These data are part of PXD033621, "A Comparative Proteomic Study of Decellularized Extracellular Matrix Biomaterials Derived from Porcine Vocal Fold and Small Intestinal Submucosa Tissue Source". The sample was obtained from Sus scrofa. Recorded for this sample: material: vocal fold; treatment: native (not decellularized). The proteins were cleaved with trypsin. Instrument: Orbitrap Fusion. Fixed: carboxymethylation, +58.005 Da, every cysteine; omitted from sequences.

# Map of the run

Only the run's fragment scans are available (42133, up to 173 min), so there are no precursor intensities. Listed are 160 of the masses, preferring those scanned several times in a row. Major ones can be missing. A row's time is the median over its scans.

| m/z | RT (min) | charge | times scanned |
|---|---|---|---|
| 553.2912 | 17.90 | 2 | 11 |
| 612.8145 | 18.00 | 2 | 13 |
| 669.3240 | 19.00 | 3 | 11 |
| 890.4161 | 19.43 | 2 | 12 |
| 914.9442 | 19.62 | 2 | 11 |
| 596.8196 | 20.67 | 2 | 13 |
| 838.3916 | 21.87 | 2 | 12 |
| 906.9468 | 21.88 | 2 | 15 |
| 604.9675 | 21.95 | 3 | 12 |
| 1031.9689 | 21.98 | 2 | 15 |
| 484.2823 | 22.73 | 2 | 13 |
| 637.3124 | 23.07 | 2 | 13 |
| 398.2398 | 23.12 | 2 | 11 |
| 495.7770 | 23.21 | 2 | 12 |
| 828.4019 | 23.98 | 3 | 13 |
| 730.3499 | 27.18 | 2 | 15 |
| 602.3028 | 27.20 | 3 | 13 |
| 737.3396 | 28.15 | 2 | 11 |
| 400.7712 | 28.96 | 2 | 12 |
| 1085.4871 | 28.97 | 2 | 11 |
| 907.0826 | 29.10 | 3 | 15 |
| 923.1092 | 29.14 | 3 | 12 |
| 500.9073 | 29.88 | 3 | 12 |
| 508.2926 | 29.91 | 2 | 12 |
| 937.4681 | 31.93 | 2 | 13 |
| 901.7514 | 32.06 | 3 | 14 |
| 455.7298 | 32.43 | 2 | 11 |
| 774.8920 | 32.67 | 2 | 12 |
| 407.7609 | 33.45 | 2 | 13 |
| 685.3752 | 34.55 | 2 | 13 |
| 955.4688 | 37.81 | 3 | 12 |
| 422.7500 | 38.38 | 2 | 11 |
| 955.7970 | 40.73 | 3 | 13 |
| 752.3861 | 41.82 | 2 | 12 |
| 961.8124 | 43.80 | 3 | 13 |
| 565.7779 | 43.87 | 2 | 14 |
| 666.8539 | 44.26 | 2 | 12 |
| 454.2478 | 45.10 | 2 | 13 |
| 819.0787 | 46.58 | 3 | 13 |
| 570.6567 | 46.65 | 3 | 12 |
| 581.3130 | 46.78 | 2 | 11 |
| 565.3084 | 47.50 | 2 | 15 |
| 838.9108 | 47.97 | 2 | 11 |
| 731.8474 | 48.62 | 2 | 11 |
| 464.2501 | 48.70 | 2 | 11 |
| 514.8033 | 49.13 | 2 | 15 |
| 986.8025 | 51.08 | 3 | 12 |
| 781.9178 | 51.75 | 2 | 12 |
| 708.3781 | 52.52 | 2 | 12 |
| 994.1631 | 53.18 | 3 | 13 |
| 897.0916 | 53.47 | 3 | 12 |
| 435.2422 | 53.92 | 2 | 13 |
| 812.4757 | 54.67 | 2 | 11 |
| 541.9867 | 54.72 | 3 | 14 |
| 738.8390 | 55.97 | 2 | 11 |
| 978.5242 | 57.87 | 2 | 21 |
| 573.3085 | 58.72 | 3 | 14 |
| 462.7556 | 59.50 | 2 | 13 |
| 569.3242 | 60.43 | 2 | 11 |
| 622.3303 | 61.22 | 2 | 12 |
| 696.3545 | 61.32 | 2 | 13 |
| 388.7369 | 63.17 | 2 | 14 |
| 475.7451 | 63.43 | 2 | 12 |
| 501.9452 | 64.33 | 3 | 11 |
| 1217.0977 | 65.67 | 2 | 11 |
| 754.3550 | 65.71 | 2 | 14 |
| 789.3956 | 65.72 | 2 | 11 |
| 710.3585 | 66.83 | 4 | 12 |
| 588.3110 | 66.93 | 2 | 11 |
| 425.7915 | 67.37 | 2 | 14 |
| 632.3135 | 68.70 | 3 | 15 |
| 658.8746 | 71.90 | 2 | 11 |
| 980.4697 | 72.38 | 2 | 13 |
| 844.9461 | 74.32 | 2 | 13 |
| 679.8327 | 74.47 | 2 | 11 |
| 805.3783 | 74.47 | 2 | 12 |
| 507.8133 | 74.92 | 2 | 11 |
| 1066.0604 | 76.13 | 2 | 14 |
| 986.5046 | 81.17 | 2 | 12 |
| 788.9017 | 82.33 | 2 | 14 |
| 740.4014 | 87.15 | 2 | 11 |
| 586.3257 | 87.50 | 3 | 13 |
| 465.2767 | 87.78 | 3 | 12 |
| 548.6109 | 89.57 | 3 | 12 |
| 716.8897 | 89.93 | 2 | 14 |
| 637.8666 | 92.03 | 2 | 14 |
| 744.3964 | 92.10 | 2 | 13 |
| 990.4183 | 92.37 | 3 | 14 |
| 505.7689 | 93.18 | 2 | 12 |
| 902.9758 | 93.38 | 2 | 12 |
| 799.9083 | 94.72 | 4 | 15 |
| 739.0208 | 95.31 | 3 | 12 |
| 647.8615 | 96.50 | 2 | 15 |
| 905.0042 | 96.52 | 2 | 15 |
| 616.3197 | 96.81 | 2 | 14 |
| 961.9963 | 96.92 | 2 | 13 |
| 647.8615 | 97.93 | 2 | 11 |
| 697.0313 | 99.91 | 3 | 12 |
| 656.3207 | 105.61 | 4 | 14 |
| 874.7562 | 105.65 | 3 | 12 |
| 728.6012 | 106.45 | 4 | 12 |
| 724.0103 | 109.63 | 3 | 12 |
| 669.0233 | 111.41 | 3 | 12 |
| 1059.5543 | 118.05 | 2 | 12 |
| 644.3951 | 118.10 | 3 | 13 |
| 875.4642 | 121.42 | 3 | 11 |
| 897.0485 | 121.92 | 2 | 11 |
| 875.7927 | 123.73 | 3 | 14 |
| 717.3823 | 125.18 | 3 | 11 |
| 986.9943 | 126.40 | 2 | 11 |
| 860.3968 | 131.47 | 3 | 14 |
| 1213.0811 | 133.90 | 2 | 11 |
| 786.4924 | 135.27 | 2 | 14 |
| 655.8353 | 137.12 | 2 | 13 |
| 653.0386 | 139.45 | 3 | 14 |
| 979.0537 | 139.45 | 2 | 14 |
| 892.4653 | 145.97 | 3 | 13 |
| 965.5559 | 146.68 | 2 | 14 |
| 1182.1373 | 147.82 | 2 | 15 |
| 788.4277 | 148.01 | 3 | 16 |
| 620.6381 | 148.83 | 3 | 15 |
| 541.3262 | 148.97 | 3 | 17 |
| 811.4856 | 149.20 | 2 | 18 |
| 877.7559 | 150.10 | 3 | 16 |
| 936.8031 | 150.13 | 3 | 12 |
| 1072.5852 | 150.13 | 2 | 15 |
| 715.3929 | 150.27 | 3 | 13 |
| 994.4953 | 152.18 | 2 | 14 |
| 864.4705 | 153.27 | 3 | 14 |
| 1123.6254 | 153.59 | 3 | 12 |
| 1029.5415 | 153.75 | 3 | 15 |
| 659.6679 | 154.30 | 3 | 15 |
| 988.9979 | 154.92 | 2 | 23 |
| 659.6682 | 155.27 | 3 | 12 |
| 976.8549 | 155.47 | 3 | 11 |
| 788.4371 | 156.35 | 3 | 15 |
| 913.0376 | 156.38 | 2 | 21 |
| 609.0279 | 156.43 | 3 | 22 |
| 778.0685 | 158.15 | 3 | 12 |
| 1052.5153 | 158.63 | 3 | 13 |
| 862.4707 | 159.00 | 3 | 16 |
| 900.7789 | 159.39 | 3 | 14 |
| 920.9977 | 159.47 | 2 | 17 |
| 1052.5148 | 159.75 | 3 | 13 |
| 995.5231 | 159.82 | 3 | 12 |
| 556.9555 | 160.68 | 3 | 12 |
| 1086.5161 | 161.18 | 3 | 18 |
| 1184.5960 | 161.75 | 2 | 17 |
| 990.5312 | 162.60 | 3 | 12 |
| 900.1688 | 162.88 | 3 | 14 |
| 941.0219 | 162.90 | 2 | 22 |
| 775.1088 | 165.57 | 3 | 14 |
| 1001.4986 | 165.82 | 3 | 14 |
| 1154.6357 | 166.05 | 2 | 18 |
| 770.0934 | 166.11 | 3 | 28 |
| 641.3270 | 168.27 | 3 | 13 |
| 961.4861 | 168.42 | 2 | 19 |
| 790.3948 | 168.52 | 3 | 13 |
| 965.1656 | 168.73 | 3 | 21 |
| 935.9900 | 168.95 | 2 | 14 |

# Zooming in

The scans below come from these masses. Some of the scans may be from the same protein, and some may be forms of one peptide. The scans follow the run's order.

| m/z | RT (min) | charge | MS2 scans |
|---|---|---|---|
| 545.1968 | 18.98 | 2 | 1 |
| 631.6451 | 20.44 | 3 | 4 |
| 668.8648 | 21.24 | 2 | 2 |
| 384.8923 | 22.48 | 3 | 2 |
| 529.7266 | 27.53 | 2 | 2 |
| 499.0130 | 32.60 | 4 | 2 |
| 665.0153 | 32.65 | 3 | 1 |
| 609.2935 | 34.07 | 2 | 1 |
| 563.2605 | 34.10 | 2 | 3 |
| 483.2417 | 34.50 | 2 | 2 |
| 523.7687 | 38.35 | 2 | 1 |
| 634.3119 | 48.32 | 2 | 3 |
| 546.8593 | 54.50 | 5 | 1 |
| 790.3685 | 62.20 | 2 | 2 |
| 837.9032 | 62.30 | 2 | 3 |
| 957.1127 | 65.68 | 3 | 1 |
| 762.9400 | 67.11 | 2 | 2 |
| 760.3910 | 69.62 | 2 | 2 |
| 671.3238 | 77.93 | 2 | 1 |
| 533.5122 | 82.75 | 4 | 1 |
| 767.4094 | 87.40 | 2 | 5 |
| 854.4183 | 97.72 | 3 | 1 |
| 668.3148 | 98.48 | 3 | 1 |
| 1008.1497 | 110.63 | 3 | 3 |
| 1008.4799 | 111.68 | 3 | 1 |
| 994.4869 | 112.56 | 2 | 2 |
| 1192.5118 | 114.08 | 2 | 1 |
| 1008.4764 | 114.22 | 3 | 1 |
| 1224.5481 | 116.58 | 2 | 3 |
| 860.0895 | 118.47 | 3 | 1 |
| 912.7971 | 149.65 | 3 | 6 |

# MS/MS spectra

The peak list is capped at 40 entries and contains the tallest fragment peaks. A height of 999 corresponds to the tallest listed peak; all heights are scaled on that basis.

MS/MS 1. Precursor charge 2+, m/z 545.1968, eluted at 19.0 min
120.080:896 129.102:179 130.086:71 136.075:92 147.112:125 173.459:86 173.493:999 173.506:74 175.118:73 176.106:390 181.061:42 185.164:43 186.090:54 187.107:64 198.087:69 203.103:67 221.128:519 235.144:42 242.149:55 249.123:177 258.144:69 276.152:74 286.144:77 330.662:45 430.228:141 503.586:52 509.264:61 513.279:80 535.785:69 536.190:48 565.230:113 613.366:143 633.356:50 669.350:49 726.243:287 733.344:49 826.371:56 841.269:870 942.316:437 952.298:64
Sequences that fit:
1. FTDCCQEK (99%)
What each peak is:
  120.08 imm. F
  841.27 y6
  221.13 a2
  942.32 y7
  726.24 y5
  129.10 y1-H2O
  249.12 b2
  147.11 y1
  565.23 y4
  276.15 y2
  130.09 y1-NH3
  258.14 y2-H2O
  536.19 parent-H2O²⁺

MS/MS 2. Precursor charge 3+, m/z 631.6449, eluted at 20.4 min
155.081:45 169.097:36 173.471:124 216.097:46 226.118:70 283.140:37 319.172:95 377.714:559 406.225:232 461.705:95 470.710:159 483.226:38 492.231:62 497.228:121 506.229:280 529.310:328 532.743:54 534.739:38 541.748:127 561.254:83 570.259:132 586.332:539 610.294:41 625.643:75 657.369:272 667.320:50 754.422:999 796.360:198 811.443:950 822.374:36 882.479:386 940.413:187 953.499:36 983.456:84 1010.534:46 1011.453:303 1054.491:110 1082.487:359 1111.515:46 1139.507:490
Sequences that fit: unassigned

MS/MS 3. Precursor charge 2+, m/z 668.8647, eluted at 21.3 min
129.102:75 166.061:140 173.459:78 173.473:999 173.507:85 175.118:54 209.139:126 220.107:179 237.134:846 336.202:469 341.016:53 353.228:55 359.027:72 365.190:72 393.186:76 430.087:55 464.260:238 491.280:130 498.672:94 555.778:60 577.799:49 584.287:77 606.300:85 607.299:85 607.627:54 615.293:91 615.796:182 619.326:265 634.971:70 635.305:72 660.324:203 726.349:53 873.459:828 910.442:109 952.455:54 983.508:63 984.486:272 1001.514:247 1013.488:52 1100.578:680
Sequences that fit:
1. VHVQPAVDTSGVK (99%)
What each peak is:
  237.13 b2
  873.46 y9
  1100.58 y11
  336.20 b3
  984.49 y10-NH3
  619.33 y12²⁺
  1001.51 y10
  464.26 b4
  491.28 y5
  209.14 a2
  606.30 y6
  129.10 y1-H2O
  365.19 int HVQ
  983.51 y10-H2O

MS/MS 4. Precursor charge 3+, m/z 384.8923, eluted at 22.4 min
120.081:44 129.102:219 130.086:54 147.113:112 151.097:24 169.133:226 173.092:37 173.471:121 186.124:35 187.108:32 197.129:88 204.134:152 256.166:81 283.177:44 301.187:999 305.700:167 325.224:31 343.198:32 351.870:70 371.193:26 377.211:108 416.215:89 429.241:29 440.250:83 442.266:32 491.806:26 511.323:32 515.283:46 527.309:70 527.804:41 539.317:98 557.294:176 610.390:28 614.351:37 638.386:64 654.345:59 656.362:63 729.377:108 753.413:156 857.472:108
Sequences that fit:
1. VPVKDVVDPGK (99%)
What each peak is:
  301.19 y3
  169.13 a2
  129.10 y1-H2O
  204.13 y2
  147.11 y1
  729.38 y7
  857.47 y8
  539.32 b5
  416.22 y4
  197.13 b2
  440.25 int PVKD
  351.87 y10³⁺
  638.39 b6
  130.09 y1-NH3
  515.28 y5
  283.18 y3-H2O
  614.35 y6
  186.12 y2-H2O
  511.32 a5
  442.27 int VKDV
  343.20 int VKD
  187.11 y2-NH3
  325.22 int PVK
  429.24 y8²⁺
  610.39 a6
  151.10 y3²⁺

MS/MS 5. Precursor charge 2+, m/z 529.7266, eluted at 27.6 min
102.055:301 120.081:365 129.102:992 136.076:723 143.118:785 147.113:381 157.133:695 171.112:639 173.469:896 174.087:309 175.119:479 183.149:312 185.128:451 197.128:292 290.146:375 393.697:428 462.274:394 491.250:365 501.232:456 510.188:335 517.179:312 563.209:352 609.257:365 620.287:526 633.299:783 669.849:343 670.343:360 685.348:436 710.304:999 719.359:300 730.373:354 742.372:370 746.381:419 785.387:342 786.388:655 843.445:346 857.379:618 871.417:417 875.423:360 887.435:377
Sequences that fit:
1. NSFTVDCSK (99%)
What each peak is:
  710.30 y6
  129.10 y1-H2O
  857.38 y7
  147.11 y1
  120.08 imm. F
  609.26 y5
  510.19 y4
  174.09 a2

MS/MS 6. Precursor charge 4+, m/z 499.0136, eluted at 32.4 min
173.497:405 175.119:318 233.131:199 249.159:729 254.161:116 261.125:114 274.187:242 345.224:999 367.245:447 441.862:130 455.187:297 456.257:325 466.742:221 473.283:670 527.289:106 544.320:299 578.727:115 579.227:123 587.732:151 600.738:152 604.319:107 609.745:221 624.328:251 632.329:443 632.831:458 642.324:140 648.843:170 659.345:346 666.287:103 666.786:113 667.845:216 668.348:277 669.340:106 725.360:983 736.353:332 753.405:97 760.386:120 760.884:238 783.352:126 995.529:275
Sequences that fit:
1. RPIPCKLEPGGGADAQAVR (99%)
What each peak is:
  345.22 y3
  725.36 b14²⁺
  473.28 y4
  632.83 b12²⁺+i
  367.25 b3
  632.33 b12²⁺
  659.35 y6
  456.26 y4-NH3
  175.12 y1
  544.32 y5
  455.19 int PGGGAD
  668.35 b13²⁺+i
  995.53 b8
  274.19 y2
  760.88 b15²⁺
  667.85 b13²⁺
  642.32 y6-NH3
  254.16 b2
  527.29 y5-NH3
  753.41 b6

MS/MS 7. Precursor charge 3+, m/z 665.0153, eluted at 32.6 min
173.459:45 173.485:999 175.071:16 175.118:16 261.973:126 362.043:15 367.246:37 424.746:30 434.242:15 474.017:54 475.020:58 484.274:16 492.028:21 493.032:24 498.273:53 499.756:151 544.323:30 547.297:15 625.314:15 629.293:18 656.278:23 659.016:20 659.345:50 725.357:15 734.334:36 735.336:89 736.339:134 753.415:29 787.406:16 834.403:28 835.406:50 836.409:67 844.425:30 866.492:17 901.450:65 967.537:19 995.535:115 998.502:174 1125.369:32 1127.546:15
Same neutral mass as scan 6, in a different charge state and at about the same time. The peaks in common include that scan's b3, b6, b8, b14²⁺, y1, y5 and y6.
Sequences that fit:
1. RPIPCKLEPGGGADAQAVR (99%)
What each peak is:
  998.50 y11
  499.76 y11²⁺
  995.54 b8
  901.45 y10
  498.27 b8²⁺
  659.35 y6
  367.25 b3
  544.32 y5
  424.75 b7-H2O²⁺
  844.43 y9
  753.42 b6
  659.02 parent-H2O³⁺
  967.54 a8
  629.29 int PCKLE
  866.49 b7
  787.41 y8
  175.12 y1
  1127.55 y12
  625.31 b5
  725.36 b14²⁺

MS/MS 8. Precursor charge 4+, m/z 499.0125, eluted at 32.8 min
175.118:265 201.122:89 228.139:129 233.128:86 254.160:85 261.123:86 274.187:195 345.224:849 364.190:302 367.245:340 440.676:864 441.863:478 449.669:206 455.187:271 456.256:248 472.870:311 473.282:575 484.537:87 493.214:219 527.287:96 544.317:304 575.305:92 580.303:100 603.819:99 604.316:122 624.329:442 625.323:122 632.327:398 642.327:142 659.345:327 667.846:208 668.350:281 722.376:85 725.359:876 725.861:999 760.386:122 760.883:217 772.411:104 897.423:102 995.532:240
The same neutral mass as scan 7, at another charge and at about the same time. The peaks in common include that scan's b3, b8, b14²⁺, y1, y5 and y6.
Sequences that fit:
1. RPIPCKLEPGGGADAQAVR (99%)
What each peak is:
  725.86 b14²⁺+i
  725.36 b14²⁺
  345.22 y3
  473.28 y4
  632.33 b12²⁺
  367.25 b3
  659.35 y6
  544.32 y5
  668.35 b13²⁺+i
  455.19 int PGGGAD
  175.12 y1
  456.26 y4-NH3
  995.53 b8
  760.88 b15²⁺
  667.85 b13²⁺
  274.19 y2
  604.32 b11²⁺+i
  603.82 b11²⁺
  527.29 y5-NH3
  575.31 b10²⁺
  254.16 b2

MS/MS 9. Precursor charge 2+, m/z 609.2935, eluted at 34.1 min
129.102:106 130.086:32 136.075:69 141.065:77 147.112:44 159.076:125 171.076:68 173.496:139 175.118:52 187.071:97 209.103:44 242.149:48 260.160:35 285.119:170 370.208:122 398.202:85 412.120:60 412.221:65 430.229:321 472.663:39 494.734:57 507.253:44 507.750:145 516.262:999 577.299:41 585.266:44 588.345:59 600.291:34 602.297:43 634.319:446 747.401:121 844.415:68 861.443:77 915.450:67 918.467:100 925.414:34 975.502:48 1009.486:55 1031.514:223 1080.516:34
Sequences that fit: not identified

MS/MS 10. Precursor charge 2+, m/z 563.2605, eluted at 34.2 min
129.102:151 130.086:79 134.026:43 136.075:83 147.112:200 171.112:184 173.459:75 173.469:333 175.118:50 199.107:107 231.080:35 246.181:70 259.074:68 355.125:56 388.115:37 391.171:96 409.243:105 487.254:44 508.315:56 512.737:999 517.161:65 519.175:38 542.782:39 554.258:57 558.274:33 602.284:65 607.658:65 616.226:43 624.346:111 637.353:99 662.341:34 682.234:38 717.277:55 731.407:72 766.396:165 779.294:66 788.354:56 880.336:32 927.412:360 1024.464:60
Sequences that fit:
1. TPCEEVYVK (99%)
What each peak is:
  512.74 y8²⁺
  927.41 y7
  147.11 y1
  171.11 a2
  766.40 y6
  129.10 y1-H2O
  199.11 b2
  409.24 y3
  637.35 y5
  136.08 imm. Y
  130.09 y1-NH3
  246.18 y2
  259.07 int PC
  779.29 int PCEEVY
  517.16 int PCEE
  1024.46 y8
  554.26 parent-H2O²⁺
  508.32 y4
  717.28 b6
  616.23 int PCEEV
  519.18 int CEEV
  388.12 int PCE
  231.08 int PC-CO
  880.34 b7

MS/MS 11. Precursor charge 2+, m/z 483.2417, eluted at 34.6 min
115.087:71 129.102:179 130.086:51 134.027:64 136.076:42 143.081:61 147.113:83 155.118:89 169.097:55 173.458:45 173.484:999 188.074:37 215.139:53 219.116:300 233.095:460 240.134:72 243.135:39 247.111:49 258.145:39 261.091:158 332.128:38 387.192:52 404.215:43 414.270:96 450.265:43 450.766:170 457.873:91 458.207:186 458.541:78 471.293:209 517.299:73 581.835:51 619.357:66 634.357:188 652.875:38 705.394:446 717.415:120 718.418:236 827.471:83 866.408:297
Sequences that fit:
1. VCAYGPGLK (99%)
What each peak is:
  233.10 a2
  705.39 y7
  866.41 y8
  471.29 y5
  634.36 y6
  129.10 y1-H2O
  261.09 b2
  414.27 y4
  147.11 y1
  130.09 y1-NH3
  136.08 imm. Y
  332.13 b3

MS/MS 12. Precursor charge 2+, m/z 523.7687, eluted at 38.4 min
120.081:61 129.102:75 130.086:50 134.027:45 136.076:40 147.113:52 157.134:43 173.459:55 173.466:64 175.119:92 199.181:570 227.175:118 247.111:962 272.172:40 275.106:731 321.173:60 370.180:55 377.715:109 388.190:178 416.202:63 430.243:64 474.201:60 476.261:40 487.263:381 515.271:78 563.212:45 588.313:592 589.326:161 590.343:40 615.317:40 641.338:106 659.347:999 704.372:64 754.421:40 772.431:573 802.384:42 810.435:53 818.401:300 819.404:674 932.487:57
Sequences that fit:
1. CLIATGGTPR (99%)
What each peak is:
  659.35 y7
  247.11 a2
  275.11 b2
  588.31 y6
  772.43 y8
  199.18 int LI-CO
  487.26 y5
  388.19 b3
  227.18 int LI
  377.72 y8-H2O²⁺
  641.34 y7-H2O
  175.12 y1
  430.24 y4
  321.17 y7-H2O²⁺
  370.18 b3-H2O
  134.03 a1
  272.17 y2
  754.42 y8-H2O

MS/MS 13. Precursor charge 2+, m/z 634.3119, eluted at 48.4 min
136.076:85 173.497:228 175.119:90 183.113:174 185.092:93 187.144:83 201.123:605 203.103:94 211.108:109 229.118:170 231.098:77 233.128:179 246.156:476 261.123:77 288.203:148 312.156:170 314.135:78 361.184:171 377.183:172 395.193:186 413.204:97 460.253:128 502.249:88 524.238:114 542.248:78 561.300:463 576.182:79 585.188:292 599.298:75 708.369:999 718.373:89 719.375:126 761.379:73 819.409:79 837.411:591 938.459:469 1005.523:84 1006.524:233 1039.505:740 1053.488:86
Sequences that fit:
1. EVTTEFTVDAR (99%)
What each peak is:
  708.37 y6
  1039.51 y9
  201.12 a2
  837.41 y7
  246.16 y2
  938.46 y8
  561.30 y5
  361.18 y3
  312.16 b3-H2O
  229.12 b2
  460.25 y4
  211.11 b2-H2O
  413.20 b4-H2O
  203.10 int TT
  185.09 int TT-H2O
  175.12 y1
  542.25 b5-H2O
  231.10 int TE

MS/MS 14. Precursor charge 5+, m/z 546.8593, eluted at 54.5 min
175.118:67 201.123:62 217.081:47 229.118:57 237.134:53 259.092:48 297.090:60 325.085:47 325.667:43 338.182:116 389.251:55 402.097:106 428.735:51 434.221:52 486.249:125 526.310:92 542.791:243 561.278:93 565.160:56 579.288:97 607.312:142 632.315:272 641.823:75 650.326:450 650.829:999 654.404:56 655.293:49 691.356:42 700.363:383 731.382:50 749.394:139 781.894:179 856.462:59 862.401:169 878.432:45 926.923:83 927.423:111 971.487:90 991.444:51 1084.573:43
Sequences that fit:
1. VHTPSGAVEECYVSELDSDKHTIR (99%)
What each peak is:
  650.83 y11²⁺
  650.33 b7
  700.36 y12²⁺
  632.32 b7-H2O
  542.79 y9²⁺
  781.89 y13²⁺
  862.40 y14²⁺
  607.31 y10²⁺
  749.39 b8
  486.25 y8²⁺
  338.18 b3
  927.42 y15²⁺+i
  579.29 b6
  561.28 b6-H2O
  526.31 y4
  971.49 y8
  926.92 y15²⁺
  641.82 y11-H2O²⁺
  175.12 y1
  201.12 int VE-CO
  297.09 int CY-CO
  856.46 y7
  229.12 int VE
  654.40 y5
  389.25 y3
  237.13 b2
  434.22 y11³⁺
  991.44 y16²⁺
  428.74 y7²⁺
  731.38 b8-H2O
  259.09 int EE
  217.08 int SE
  325.09 int CY
  878.43 b9
  325.67 b7²⁺
  1084.57 y9
  691.36 y12-H2O²⁺

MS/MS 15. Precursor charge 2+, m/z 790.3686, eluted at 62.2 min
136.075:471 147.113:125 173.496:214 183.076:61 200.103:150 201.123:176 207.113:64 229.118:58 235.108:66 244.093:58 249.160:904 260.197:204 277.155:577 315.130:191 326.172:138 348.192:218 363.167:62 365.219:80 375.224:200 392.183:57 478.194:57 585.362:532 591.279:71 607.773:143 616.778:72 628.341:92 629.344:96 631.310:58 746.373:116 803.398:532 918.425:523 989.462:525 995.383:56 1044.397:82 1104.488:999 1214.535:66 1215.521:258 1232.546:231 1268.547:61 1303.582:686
Sequences that fit:
1. LYAQDADGCPIDIK (99%)
What each peak is:
  1104.49 y10
  249.16 a2
  1303.58 y12
  277.16 b2
  585.36 y5
  803.40 y7
  989.46 y9
  918.43 y8
  136.08 imm. Y
  1215.52 y11-NH3
  1232.55 y11
  348.19 b3
  260.20 y2
  375.22 y3
  315.13 int AQD
  201.12 int ID-CO
  200.10 int AQ
  607.77 y11-H2O²⁺
  326.17 int PID
  147.11 y1
  746.37 y6
  616.78 y11²⁺
  591.28 b5
  235.11 int YA
  1214.54 y11-H2O
  207.11 int YA-CO
  363.17 int YAQ
  229.12 int ID
  244.09 int QD
  478.19 int YAQD
  995.38 b9

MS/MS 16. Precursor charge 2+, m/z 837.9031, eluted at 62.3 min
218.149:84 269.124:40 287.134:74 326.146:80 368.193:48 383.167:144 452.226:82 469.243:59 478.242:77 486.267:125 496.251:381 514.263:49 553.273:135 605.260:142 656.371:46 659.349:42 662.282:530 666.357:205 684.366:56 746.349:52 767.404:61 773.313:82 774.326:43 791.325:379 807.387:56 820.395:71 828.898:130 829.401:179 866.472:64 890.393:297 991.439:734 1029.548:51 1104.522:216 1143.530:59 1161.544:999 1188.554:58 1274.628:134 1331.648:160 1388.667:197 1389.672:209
Sequences that fit:
1. GAGTGGLGLTVEGPCEAK (99%)
What each peak is:
  1161.54 y11
  991.44 y9
  662.28 y6
  496.25 b7-H2O
  791.33 y7
  890.39 y8
  1104.52 y10
  1389.67 y14+i
  666.36 b9-H2O
  1388.67 y14
  829.40 parent-H2O²⁺+i
  1331.65 y13
  383.17 b6-H2O
  605.26 y5
  553.27 b8-H2O
  1274.63 y12
  828.90 parent-H2O²⁺
  486.27 a7
  218.15 y2
  773.31 y7-H2O
  326.15 b5-H2O
  287.13 b4
  866.47 b11-H2O
  767.40 b10-H2O
  1143.53 y11-H2O
  684.37 b9
  514.26 b7
  656.37 a9
  269.12 b4-H2O

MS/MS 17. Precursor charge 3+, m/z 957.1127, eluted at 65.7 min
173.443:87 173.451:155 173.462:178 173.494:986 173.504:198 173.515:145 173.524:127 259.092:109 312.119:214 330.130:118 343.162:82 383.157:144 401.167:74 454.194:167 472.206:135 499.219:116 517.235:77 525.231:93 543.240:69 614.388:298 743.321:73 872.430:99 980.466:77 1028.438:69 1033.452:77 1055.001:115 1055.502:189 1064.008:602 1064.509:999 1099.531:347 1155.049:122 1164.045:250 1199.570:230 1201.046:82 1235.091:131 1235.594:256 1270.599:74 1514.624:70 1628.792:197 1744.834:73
Sequences that fit:
1. EEAAAAEAPASQN[Deamidated]GEELDNLEDPEKLK (80%)
What each peak is:
  1064.51 y19²⁺+i
  1064.01 y19²⁺
  1099.53 y20²⁺
  614.39 y5
  1235.59 y23²⁺+i
  1164.05 y21²⁺
  1199.57 y22²⁺
  312.12 b3-H2O
  1628.79 y14
  1055.50 y19-NH3²⁺
  454.19 b5-H2O
  383.16 b4-H2O
  472.21 b5
  1235.09 y23²⁺
  1155.05 y21-H2O²⁺
  330.13 b3
  1055.00 y19-H2O²⁺
  259.09 b2
  872.43 y15²⁺
  525.23 b6-H2O
  343.16 int LDN
  1270.60 y24²⁺
  401.17 b4
  743.32 b8
  543.24 b6

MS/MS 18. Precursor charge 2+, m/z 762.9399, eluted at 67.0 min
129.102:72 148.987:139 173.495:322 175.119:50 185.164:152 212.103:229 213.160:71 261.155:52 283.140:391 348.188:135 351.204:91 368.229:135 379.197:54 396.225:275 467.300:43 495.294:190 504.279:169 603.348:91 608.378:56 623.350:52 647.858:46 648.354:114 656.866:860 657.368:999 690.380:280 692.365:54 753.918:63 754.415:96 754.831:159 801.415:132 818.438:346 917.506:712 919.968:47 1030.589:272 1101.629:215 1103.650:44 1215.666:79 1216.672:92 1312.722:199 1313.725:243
Sequences that fit:
1. VLPNAIVQSVGVSGGK (99%)
What each peak is:
  657.37 y14²⁺+i
  656.87 y14²⁺
  917.51 y10
  283.14 int PNA
  818.44 y9
  690.38 y8
  396.23 int LPNA
  1030.59 y11
  1313.73 y14+i
  212.10 int PN
  1101.63 y12
  1312.72 y14
  495.29 b5
  504.28 y6
  185.16 a2
  348.19 y4
  801.42 y9-NH3
  648.35 y14-NH3²⁺
  1216.67 y13+i
  603.35 y7
  1215.67 y13
  129.10 y1-H2O
  213.16 b2
  608.38 b6
  261.16 y3
  623.35 int PNAIVQ
  647.86 y14-H2O²⁺
  467.30 a5

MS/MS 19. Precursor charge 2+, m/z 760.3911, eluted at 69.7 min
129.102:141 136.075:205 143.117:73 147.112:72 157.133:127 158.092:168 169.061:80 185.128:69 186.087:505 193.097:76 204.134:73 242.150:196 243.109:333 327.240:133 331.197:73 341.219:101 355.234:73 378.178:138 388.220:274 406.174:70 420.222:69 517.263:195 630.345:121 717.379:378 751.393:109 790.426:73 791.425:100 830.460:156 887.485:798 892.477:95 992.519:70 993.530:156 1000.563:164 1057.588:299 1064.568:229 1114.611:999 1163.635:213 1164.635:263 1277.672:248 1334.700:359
Sequences that fit:
1. NAGYGGLGLSIEGPSK (99%)
What each peak is:
  1114.61 y12
  887.49 y9
  186.09 b2
  717.38 y7
  1334.70 y14
  243.11 b3
  1057.59 y11
  388.22 y4
  1277.67 y13
  136.08 imm. Y
  517.26 y5
  158.09 a2
  1000.56 y10
  830.46 y8
  129.10 y1-H2O
  378.18 a4
  630.35 y6
  751.39 parent-H2O²⁺
  341.22 int GLGL
  169.06 b2-NH3
  331.20 y3
  147.11 y1
  406.17 b4
Likely co-fragmented peptide: AIGIVATTGVSTEIGK, 2+, precursor 758.93. Ions: b2 185.13, y2 204.13, b3 242.15, b4 355.23, y8 790.43, y10 992.52

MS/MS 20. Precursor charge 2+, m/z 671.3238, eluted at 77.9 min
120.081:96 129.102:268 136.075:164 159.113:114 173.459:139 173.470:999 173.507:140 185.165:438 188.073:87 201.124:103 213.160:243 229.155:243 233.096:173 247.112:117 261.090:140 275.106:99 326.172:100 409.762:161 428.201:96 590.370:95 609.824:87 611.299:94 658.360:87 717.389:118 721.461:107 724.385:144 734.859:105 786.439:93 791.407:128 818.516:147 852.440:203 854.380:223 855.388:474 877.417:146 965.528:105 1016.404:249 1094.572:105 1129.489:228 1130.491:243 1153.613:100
Sequences that fit:
1. LVICPDEGFYK (90%)
What each peak is:
  855.39 y7
  185.17 a2
  129.10 y1-H2O
  1016.40 y8
  213.16 b2
  1130.49 y9+i
  1129.49 y9
  136.08 imm. Y
  428.20 y7²⁺
  120.08 imm. F

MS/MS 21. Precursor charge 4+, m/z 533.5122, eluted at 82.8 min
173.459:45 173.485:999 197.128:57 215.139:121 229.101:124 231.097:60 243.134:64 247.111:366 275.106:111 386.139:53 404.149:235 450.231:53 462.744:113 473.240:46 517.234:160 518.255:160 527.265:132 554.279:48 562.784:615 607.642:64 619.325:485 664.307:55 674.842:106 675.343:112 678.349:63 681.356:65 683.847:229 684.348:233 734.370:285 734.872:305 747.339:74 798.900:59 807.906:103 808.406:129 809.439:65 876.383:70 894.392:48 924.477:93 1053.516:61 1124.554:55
Sequences that fit:
1. CLELFTELAEDKENYKK (99%)
What each peak is:
  562.78 y9²⁺
  619.33 y10²⁺
  247.11 a2
  734.87 y12²⁺+i
  734.37 y12²⁺
  404.15 b3
  684.35 y11²⁺+i
  683.85 y11²⁺
  517.23 b4
  518.26 y8-H2O²⁺
  527.27 y8²⁺
  808.41 y13²⁺+i
  215.14 int LE-CO
  462.74 y7²⁺
  675.34 y11-H2O²⁺+i
  275.11 b2
  674.84 y11-H2O²⁺
  807.91 y13²⁺
  924.48 y7
  747.34 b6-H2O
  876.38 b7-H2O
  681.36 y5
  243.13 int LE
  1053.52 y8
  231.10 int TE
  798.90 y13-H2O²⁺
  664.31 b5
  1124.55 y9
  386.14 b3-H2O
  894.39 b7

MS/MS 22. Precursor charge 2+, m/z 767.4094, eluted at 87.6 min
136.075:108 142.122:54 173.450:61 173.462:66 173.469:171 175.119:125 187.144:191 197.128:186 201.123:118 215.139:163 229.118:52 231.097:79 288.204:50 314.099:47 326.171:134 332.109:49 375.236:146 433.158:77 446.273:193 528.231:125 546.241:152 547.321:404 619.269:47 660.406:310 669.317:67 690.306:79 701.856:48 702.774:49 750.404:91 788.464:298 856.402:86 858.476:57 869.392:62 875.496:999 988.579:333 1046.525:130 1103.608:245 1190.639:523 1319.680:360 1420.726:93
Sequences that fit:
1. ITESDLSQLTASIR (99%)
What each peak is:
  875.50 y8
  1190.64 y11
  547.32 y5
  1319.68 y12
  988.58 y9
  660.41 y6
  788.46 y7
  1103.61 y10
  446.27 y4
  187.14 a2
  197.13 b2-H2O
  215.14 b2
  546.24 b5
  375.24 y3
  326.17 b3-H2O
  528.23 b5-H2O
  175.12 y1
  201.12 int LS
  1420.73 y13
  856.40 b8-H2O
  231.10 int TE
  433.16 int TESD
  858.48 y8-NH3
  229.12 int DL
  288.20 y2
  332.11 int ESD
  314.10 int ESD-H2O

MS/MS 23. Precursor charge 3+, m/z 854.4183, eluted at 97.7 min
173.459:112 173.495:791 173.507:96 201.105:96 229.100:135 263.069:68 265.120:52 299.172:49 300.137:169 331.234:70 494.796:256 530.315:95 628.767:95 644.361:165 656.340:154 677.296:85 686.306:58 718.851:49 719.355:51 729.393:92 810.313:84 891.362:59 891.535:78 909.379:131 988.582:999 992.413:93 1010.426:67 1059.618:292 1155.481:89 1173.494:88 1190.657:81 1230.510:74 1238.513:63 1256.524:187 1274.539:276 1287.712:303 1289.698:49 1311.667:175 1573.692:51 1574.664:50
Sequences that fit:
1. ECPEGHVVTYTPMAPGNYLIAIK (90%)
What each peak is:
  988.58 y9
  1287.71 y12
  1059.62 y10
  1274.54 b11
  494.80 y9²⁺
  1256.52 b11-H2O
  300.14 int PMA
  644.36 y12²⁺
  229.10 int PM
  909.38 b8
  201.11 int PM-CO
  530.32 y10²⁺
  628.77 b11-H2O²⁺
  992.41 b9-H2O
  1155.48 b10-H2O
  1173.49 b10
  677.30 b12-H2O²⁺
  810.31 b7
  1190.66 y11
  891.54 y8
  331.23 y3
  263.07 a2
  1010.43 b9
  891.36 b8-H2O
  686.31 b12²⁺
  265.12 int TY
  1573.69 b14

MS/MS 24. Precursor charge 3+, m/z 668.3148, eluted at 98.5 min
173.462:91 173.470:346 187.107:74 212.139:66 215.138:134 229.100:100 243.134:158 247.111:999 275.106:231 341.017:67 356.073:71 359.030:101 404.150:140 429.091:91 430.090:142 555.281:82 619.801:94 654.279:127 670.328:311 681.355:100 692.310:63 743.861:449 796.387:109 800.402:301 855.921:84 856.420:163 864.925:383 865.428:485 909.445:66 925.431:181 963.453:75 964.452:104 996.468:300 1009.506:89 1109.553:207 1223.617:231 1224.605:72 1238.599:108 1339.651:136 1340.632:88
Against scan 21, the neutral mass is about 128.10 Da lighter. Recurring here: scan 21's b2 and b3. Shifted by that mass, divided by the ion's charge: that scan's y7 to 796.39 (y6 here), y8 to 925.43 (y7 here), y9 to 996.47 (y8 here), y10²⁺ to 555.28 (y9²⁺ here), y11²⁺ to 619.80 (y10²⁺ here).
Sequences that fit:
1. CLELFTELAEDKENYK (99%)
What each peak is:
  247.11 a2
  865.43 y14²⁺+i
  743.86 y12²⁺
  864.93 y14²⁺
  670.33 y11²⁺
  800.40 y13²⁺
  996.47 y8
  275.11 b2
  1109.55 y9
  925.43 y7
  856.42 y14-H2O²⁺+i
  243.13 int LE
  404.15 b3
  1339.65 y11
  215.14 int LE-CO
  796.39 y6
  1238.60 y10
  681.36 y5
  619.80 y10²⁺
  855.92 y14-H2O²⁺
  555.28 y9²⁺

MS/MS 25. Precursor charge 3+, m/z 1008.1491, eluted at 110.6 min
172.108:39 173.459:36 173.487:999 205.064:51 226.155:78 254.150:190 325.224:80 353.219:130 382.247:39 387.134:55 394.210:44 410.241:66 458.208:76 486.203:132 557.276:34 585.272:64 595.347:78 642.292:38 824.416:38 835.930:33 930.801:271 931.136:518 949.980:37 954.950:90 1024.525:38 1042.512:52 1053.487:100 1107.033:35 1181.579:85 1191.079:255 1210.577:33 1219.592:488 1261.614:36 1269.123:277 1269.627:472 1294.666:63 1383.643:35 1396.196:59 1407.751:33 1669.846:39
Sequences that fit:
1. CAPGVVGPAEADIDFDIIKNDNDTFTVK (90%)
What each peak is:
  931.14 y26³⁺+i
  1219.59 y22²⁺
  1269.63 y23²⁺+i
  1269.12 y23²⁺
  930.80 y26³⁺
  1191.08 y21²⁺
  254.15 int PGV
  486.20 b5
  353.22 int PGVV
  1053.49 y9
  1181.58 y10
  595.35 y5
  458.21 a5
  410.24 int PGVVG
  585.27 b6
  1294.67 y11
  387.13 b4
  1042.51 b20²⁺
  205.06 a2
  1669.85 y14
  642.29 b7
  824.42 y7
  1107.03 y19²⁺
  557.28 a6
  1407.75 y12
  1210.58 y22-H2O²⁺

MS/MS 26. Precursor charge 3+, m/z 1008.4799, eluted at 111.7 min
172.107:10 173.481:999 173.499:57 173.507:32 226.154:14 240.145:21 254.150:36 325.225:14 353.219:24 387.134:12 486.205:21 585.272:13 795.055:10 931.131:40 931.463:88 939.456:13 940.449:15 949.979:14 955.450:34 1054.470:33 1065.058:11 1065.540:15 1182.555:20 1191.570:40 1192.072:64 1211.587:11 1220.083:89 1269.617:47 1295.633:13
Relative to scan 25, the neutral mass is about 0.99 Da heavier. The peaks in common include scan 25's b4, b5 and b6. Moved by the same mass, divided by the ion's charge: that scan's y9 to 1054.47, y10 to 1182.56, y11 to 1295.63, y21²⁺ to 1191.57, y22²⁺ to 1220.08.
Sequences that fit:
1. CAPGVVGPAEADIDFDIIKN[Deamidated]DNDTFTVK (70%)
2. CAPGVVGPAEADIDFDIIKNDN[Deamidated]DTFTVK (20%)
What each peak is (first sequence):
  1220.08 y22²⁺
  931.46 y26³⁺+i
  1192.07 y21²⁺+i
  1269.62 y23²⁺
  1191.57 y21²⁺
  931.13 y26³⁺
  1054.47 y9
  486.21 b5
  1182.56 y10
  949.98 y16²⁺
  939.46 y8
  585.27 b6
  1295.63 y11
  387.13 b4
  1211.59 y22-NH3²⁺

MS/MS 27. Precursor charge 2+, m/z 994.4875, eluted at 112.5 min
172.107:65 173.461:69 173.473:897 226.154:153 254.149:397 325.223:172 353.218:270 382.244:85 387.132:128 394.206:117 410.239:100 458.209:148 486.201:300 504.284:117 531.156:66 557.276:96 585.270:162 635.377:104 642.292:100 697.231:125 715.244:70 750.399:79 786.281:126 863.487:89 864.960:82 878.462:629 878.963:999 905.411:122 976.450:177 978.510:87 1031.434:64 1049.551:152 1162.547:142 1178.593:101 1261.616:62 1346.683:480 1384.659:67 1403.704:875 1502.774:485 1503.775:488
Against scan 25, this peptide measures about 1034.47 Da lighter. Recurring here: scan 25's b4, b5, b6 and b7. Moved by the same mass: that scan's y14 to 635.38 (y5 here).
Sequences that fit:
1. CAPGVVGPAEADIDFDIIK (99%)
What each peak is:
  878.96 y17²⁺+i
  1403.70 y13
  878.46 y17²⁺
  1503.78 y14+i
  1502.77 y14
  1346.68 y12
  254.15 int PGV
  486.20 b5
  353.22 int PGVV
  585.27 b6
  1049.55 y9
  458.21 a5
  387.13 b4
  635.38 y5
  1178.59 y10
  410.24 int PGVVG
  642.29 b7
  557.28 a6
  863.49 y7
  978.51 y8
  750.40 y6

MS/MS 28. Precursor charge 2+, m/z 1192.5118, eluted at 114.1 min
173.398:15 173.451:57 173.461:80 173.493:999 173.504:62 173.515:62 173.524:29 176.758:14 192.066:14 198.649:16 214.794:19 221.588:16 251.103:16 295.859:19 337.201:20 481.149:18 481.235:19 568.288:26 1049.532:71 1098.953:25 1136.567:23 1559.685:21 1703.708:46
Sequences that fit:
1. SYLSMVGSCCTSPSPTVCFLK (90%)
What each peak is:
  1049.53 y9
  1703.71 y15
  568.29 y4
  1136.57 y10
  251.10 b2

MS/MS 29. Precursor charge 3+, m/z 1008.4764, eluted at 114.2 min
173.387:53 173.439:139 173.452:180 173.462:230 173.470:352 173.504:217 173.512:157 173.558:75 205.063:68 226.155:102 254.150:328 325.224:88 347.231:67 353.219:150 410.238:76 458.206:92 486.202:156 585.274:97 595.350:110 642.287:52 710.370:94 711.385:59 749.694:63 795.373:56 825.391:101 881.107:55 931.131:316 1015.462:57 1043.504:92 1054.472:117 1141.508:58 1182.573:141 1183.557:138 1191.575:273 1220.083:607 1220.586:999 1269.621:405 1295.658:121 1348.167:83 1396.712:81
Relative to scan 25, the neutral mass is about 0.98 Da heavier. Recurring here: scan 25's b5, b6, b7 and y5. Shifted by that mass, divided by the ion's charge: that scan's y7 to 825.39, y9 to 1054.47, y10 to 1182.57, y11 to 1295.66, y21²⁺ to 1191.58.
Sequences that fit:
1. CAPGVVGPAEADIDFDIIKNDN[Deamidated]DTFTVK (80%)
2. CAPGVVGPAEADIDFDIIKN[Deamidated]DNDTFTVK (10%)
What each peak is (first sequence):
  1220.59 b13-H2O
  1220.08 y22²⁺
  1269.62 y23²⁺
  254.15 int PGV
  931.13 y26³⁺
  1191.58 y21²⁺
  486.20 b5
  353.22 int PGVV
  1182.57 y10
  1295.66 y11
  1054.47 y9
  595.35 y5
  825.39 y7
  585.27 b6
  710.37 y6
  458.21 a5
  410.24 int PGVVG
  205.06 a2
  347.23 y3
  642.29 b7

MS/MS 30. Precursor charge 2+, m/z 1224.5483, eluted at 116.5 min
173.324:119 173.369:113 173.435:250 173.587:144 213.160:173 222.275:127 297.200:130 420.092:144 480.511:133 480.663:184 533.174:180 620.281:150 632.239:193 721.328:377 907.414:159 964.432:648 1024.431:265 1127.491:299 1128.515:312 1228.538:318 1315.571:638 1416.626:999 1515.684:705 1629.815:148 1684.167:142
Sequences that fit:
1. LVTSPCCIVTSTYGWTANMER (99%)
What each peak is:
  1416.63 y12
  1515.68 y13
  964.43 y8
  1315.57 y11
  721.33 y6
  1228.54 y10
  1127.49 y9
  1024.43 y17²⁺
  632.24 int PCCIV
  533.17 int PCCI
  213.16 b2
  907.41 y7
  620.28 y5
  420.09 int PCC

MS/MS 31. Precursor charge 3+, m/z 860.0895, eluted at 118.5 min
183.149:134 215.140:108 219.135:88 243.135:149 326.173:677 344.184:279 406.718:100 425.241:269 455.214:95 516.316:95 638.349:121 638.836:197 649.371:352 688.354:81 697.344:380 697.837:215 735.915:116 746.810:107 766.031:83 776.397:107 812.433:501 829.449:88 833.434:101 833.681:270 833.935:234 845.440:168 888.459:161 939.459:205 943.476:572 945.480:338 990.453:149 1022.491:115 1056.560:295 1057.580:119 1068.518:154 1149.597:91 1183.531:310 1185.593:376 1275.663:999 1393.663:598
Sequences that fit:
1. HGLEVIYMIEPIDEYCVQQLK (99%)
What each peak is:
  326.17 int PID
  1393.66 y11
  943.48 b8
  812.43 b7
  697.34 y11²⁺
  1185.59 b10
  649.37 b6
  1183.53 y9
  1056.56 b9
  939.46 y7
  1068.52 y8
  243.14 int LE
  215.14 int LE-CO
  776.40 y6
  406.72 b7²⁺
  455.21 int EPID
  516.32 y4

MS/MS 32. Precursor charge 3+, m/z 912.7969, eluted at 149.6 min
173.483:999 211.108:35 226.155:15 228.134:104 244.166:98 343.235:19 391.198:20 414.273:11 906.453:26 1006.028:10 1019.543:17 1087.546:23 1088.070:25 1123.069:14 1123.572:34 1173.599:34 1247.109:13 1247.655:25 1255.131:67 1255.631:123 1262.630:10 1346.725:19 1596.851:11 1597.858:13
Sequences that fit:
1. VQYTAYEEGVHLVEVLYDDVAVPK (99%)
What each peak is:
  1255.63 y22²⁺+i
  228.13 b2
  244.17 y2
  1255.13 y22²⁺
  211.11 b2-NH3
  1173.60 y21²⁺
  1123.57 y20²⁺+i
  906.45 y8
  1247.66 y11
  1087.55 y19²⁺
  391.20 b3
  343.24 y3
  1346.73 y12
  1019.54 y9
  226.16 y2-H2O
  1123.07 y20²⁺
  1247.11 b22²⁺
  1597.86 y14+i
  1596.85 y14
  414.27 y4
  1006.03 y18²⁺

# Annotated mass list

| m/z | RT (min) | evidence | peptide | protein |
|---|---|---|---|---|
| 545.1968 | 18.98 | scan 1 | FTDCCQEK | Vitamin D-binding protein (A0A8D0T3D6) |
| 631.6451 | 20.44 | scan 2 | no label | - |
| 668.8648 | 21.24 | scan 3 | VHVQPAVDTSGVK | Filamin-C isoform b (A0A480U5F8) |
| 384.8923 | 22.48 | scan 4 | VPVKDVVDPGK | Filamin-C isoform b (A0A480U5F8) |
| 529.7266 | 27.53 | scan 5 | NSFTVDCSK | Filamin-C isoform b (A0A480U5F8) |
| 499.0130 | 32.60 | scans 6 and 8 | RPIPCKLEPGGGADAQAVR | Filamin-C isoform b (A0A480U5F8) |
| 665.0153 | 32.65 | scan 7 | RPIPCKLEPGGGADAQAVR | Filamin-C isoform b (A0A480U5F8) |
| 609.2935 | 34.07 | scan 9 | no label | - |
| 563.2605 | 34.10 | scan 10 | TPCEEVYVK | Filamin-C isoform b (A0A480U5F8) |
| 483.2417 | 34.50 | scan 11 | VCAYGPGLK | Filamin-C isoform b (A0A480U5F8) |
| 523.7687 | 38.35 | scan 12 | CLIATGGTPR | AIFM1 |
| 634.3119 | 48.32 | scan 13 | EVTTEFTVDAR | Filamin-C isoform b (A0A480U5F8) |
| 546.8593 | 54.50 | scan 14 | VHTPSGAVEECYVSELDSDKHTIR | Filamin-C isoform b (A0A480U5F8) |
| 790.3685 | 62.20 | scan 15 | LYAQDADGCPIDIK | Filamin-C isoform b (A0A480U5F8) |
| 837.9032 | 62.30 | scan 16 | GAGTGGLGLTVEGPCEAK | Filamin-C isoform b (A0A480U5F8) |
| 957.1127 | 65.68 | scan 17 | EEAAAAEAPASQN[Deamidated]GEELDNLEDPEKLK (uncertain) | APOBEC2, if the peptide is right |
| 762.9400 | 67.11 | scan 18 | VLPNAIVQSVGVSGGK | AIFM1 |
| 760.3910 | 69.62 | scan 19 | NAGYGGLGLSIEGPSK | Filamin-C isoform b (A0A480U5F8) |
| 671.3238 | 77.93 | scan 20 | LVICPDEGFYK | UBE2M |
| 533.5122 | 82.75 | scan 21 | CLELFTELAEDKENYKK | HSP90AA1 |
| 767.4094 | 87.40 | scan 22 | ITESDLSQLTASIR | Filamin-C isoform b (A0A480U5F8) |
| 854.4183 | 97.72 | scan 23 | ECPEGHVVTYTPMAPGNYLIAIK | Filamin-C isoform b (A0A480U5F8) |
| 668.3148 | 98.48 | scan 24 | CLELFTELAEDKENYK | HSP90AA1 |
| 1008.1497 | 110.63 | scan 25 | CAPGVVGPAEADIDFDIIKNDNDTFTVK | Filamin-C isoform b (A0A480U5F8) |
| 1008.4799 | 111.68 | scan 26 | CAPGVVGPAEADIDFDIIKN[Deamidated]DNDTFTVK (site uncertain) | Filamin-C isoform b (A0A480U5F8) |
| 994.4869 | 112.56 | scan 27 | CAPGVVGPAEADIDFDIIK | Filamin-C isoform b (A0A480U5F8) |
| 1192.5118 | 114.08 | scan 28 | SYLSMVGSCCTSPSPTVCFLK | Vitamin D-binding protein (A0A8D0T3D6) |
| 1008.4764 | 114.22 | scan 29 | CAPGVVGPAEADIDFDIIKNDN[Deamidated]DTFTVK (site uncertain) | Filamin-C isoform b (A0A480U5F8) |
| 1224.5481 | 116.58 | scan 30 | LVTSPCCIVTSTYGWTANMER | HSP90AA1 |
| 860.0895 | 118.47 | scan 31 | HGLEVIYMIEPIDEYCVQQLK | HSP90AA1 |
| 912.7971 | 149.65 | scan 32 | VQYTAYEEGVHLVEVLYDDVAVPK | Filamin-C isoform b (A0A480U5F8) |

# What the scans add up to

- Scans 1 and 28: 2 peptides of Vitamin D-binding protein (GC, A0A8D0T3D6). These scans cover residues 193-213 and 308-315 of its 485 residues.
- Scans 3, 4, 5, 6, 7, 8, 10, 11, 13, 14, 15, 16, 19, 22, 23, 25, 26, 27, 29 and 32: 16 peptides of Filamin-C isoform b (A0A480U5F8). These scans cover residues 705-718, 806-833, 1010-1028, 1066-1074, 1090-1107, 1243-1255, 1269-1279, 1315-1338, 1436-1446, 1937-1950, 2036-2051, 2412-2435, 2522-2544, 2622-2630 and 2645-2653 of its 2693 residues.
- Scans 12 and 18: 2 peptides of Apoptosis-inducing factor 1, mitochondrial (AIFM1, A0A5G2QQE8). These scans cover residues 276-285 and 383-398 of its 633 residues.
- Scans 21, 24, 30 and 31: 4 peptides of Heat shock protein HSP 90-alpha (HSP90AA1, O02705). These scans cover residues 421-437, 515-535 and 593-613 of its 733 residues.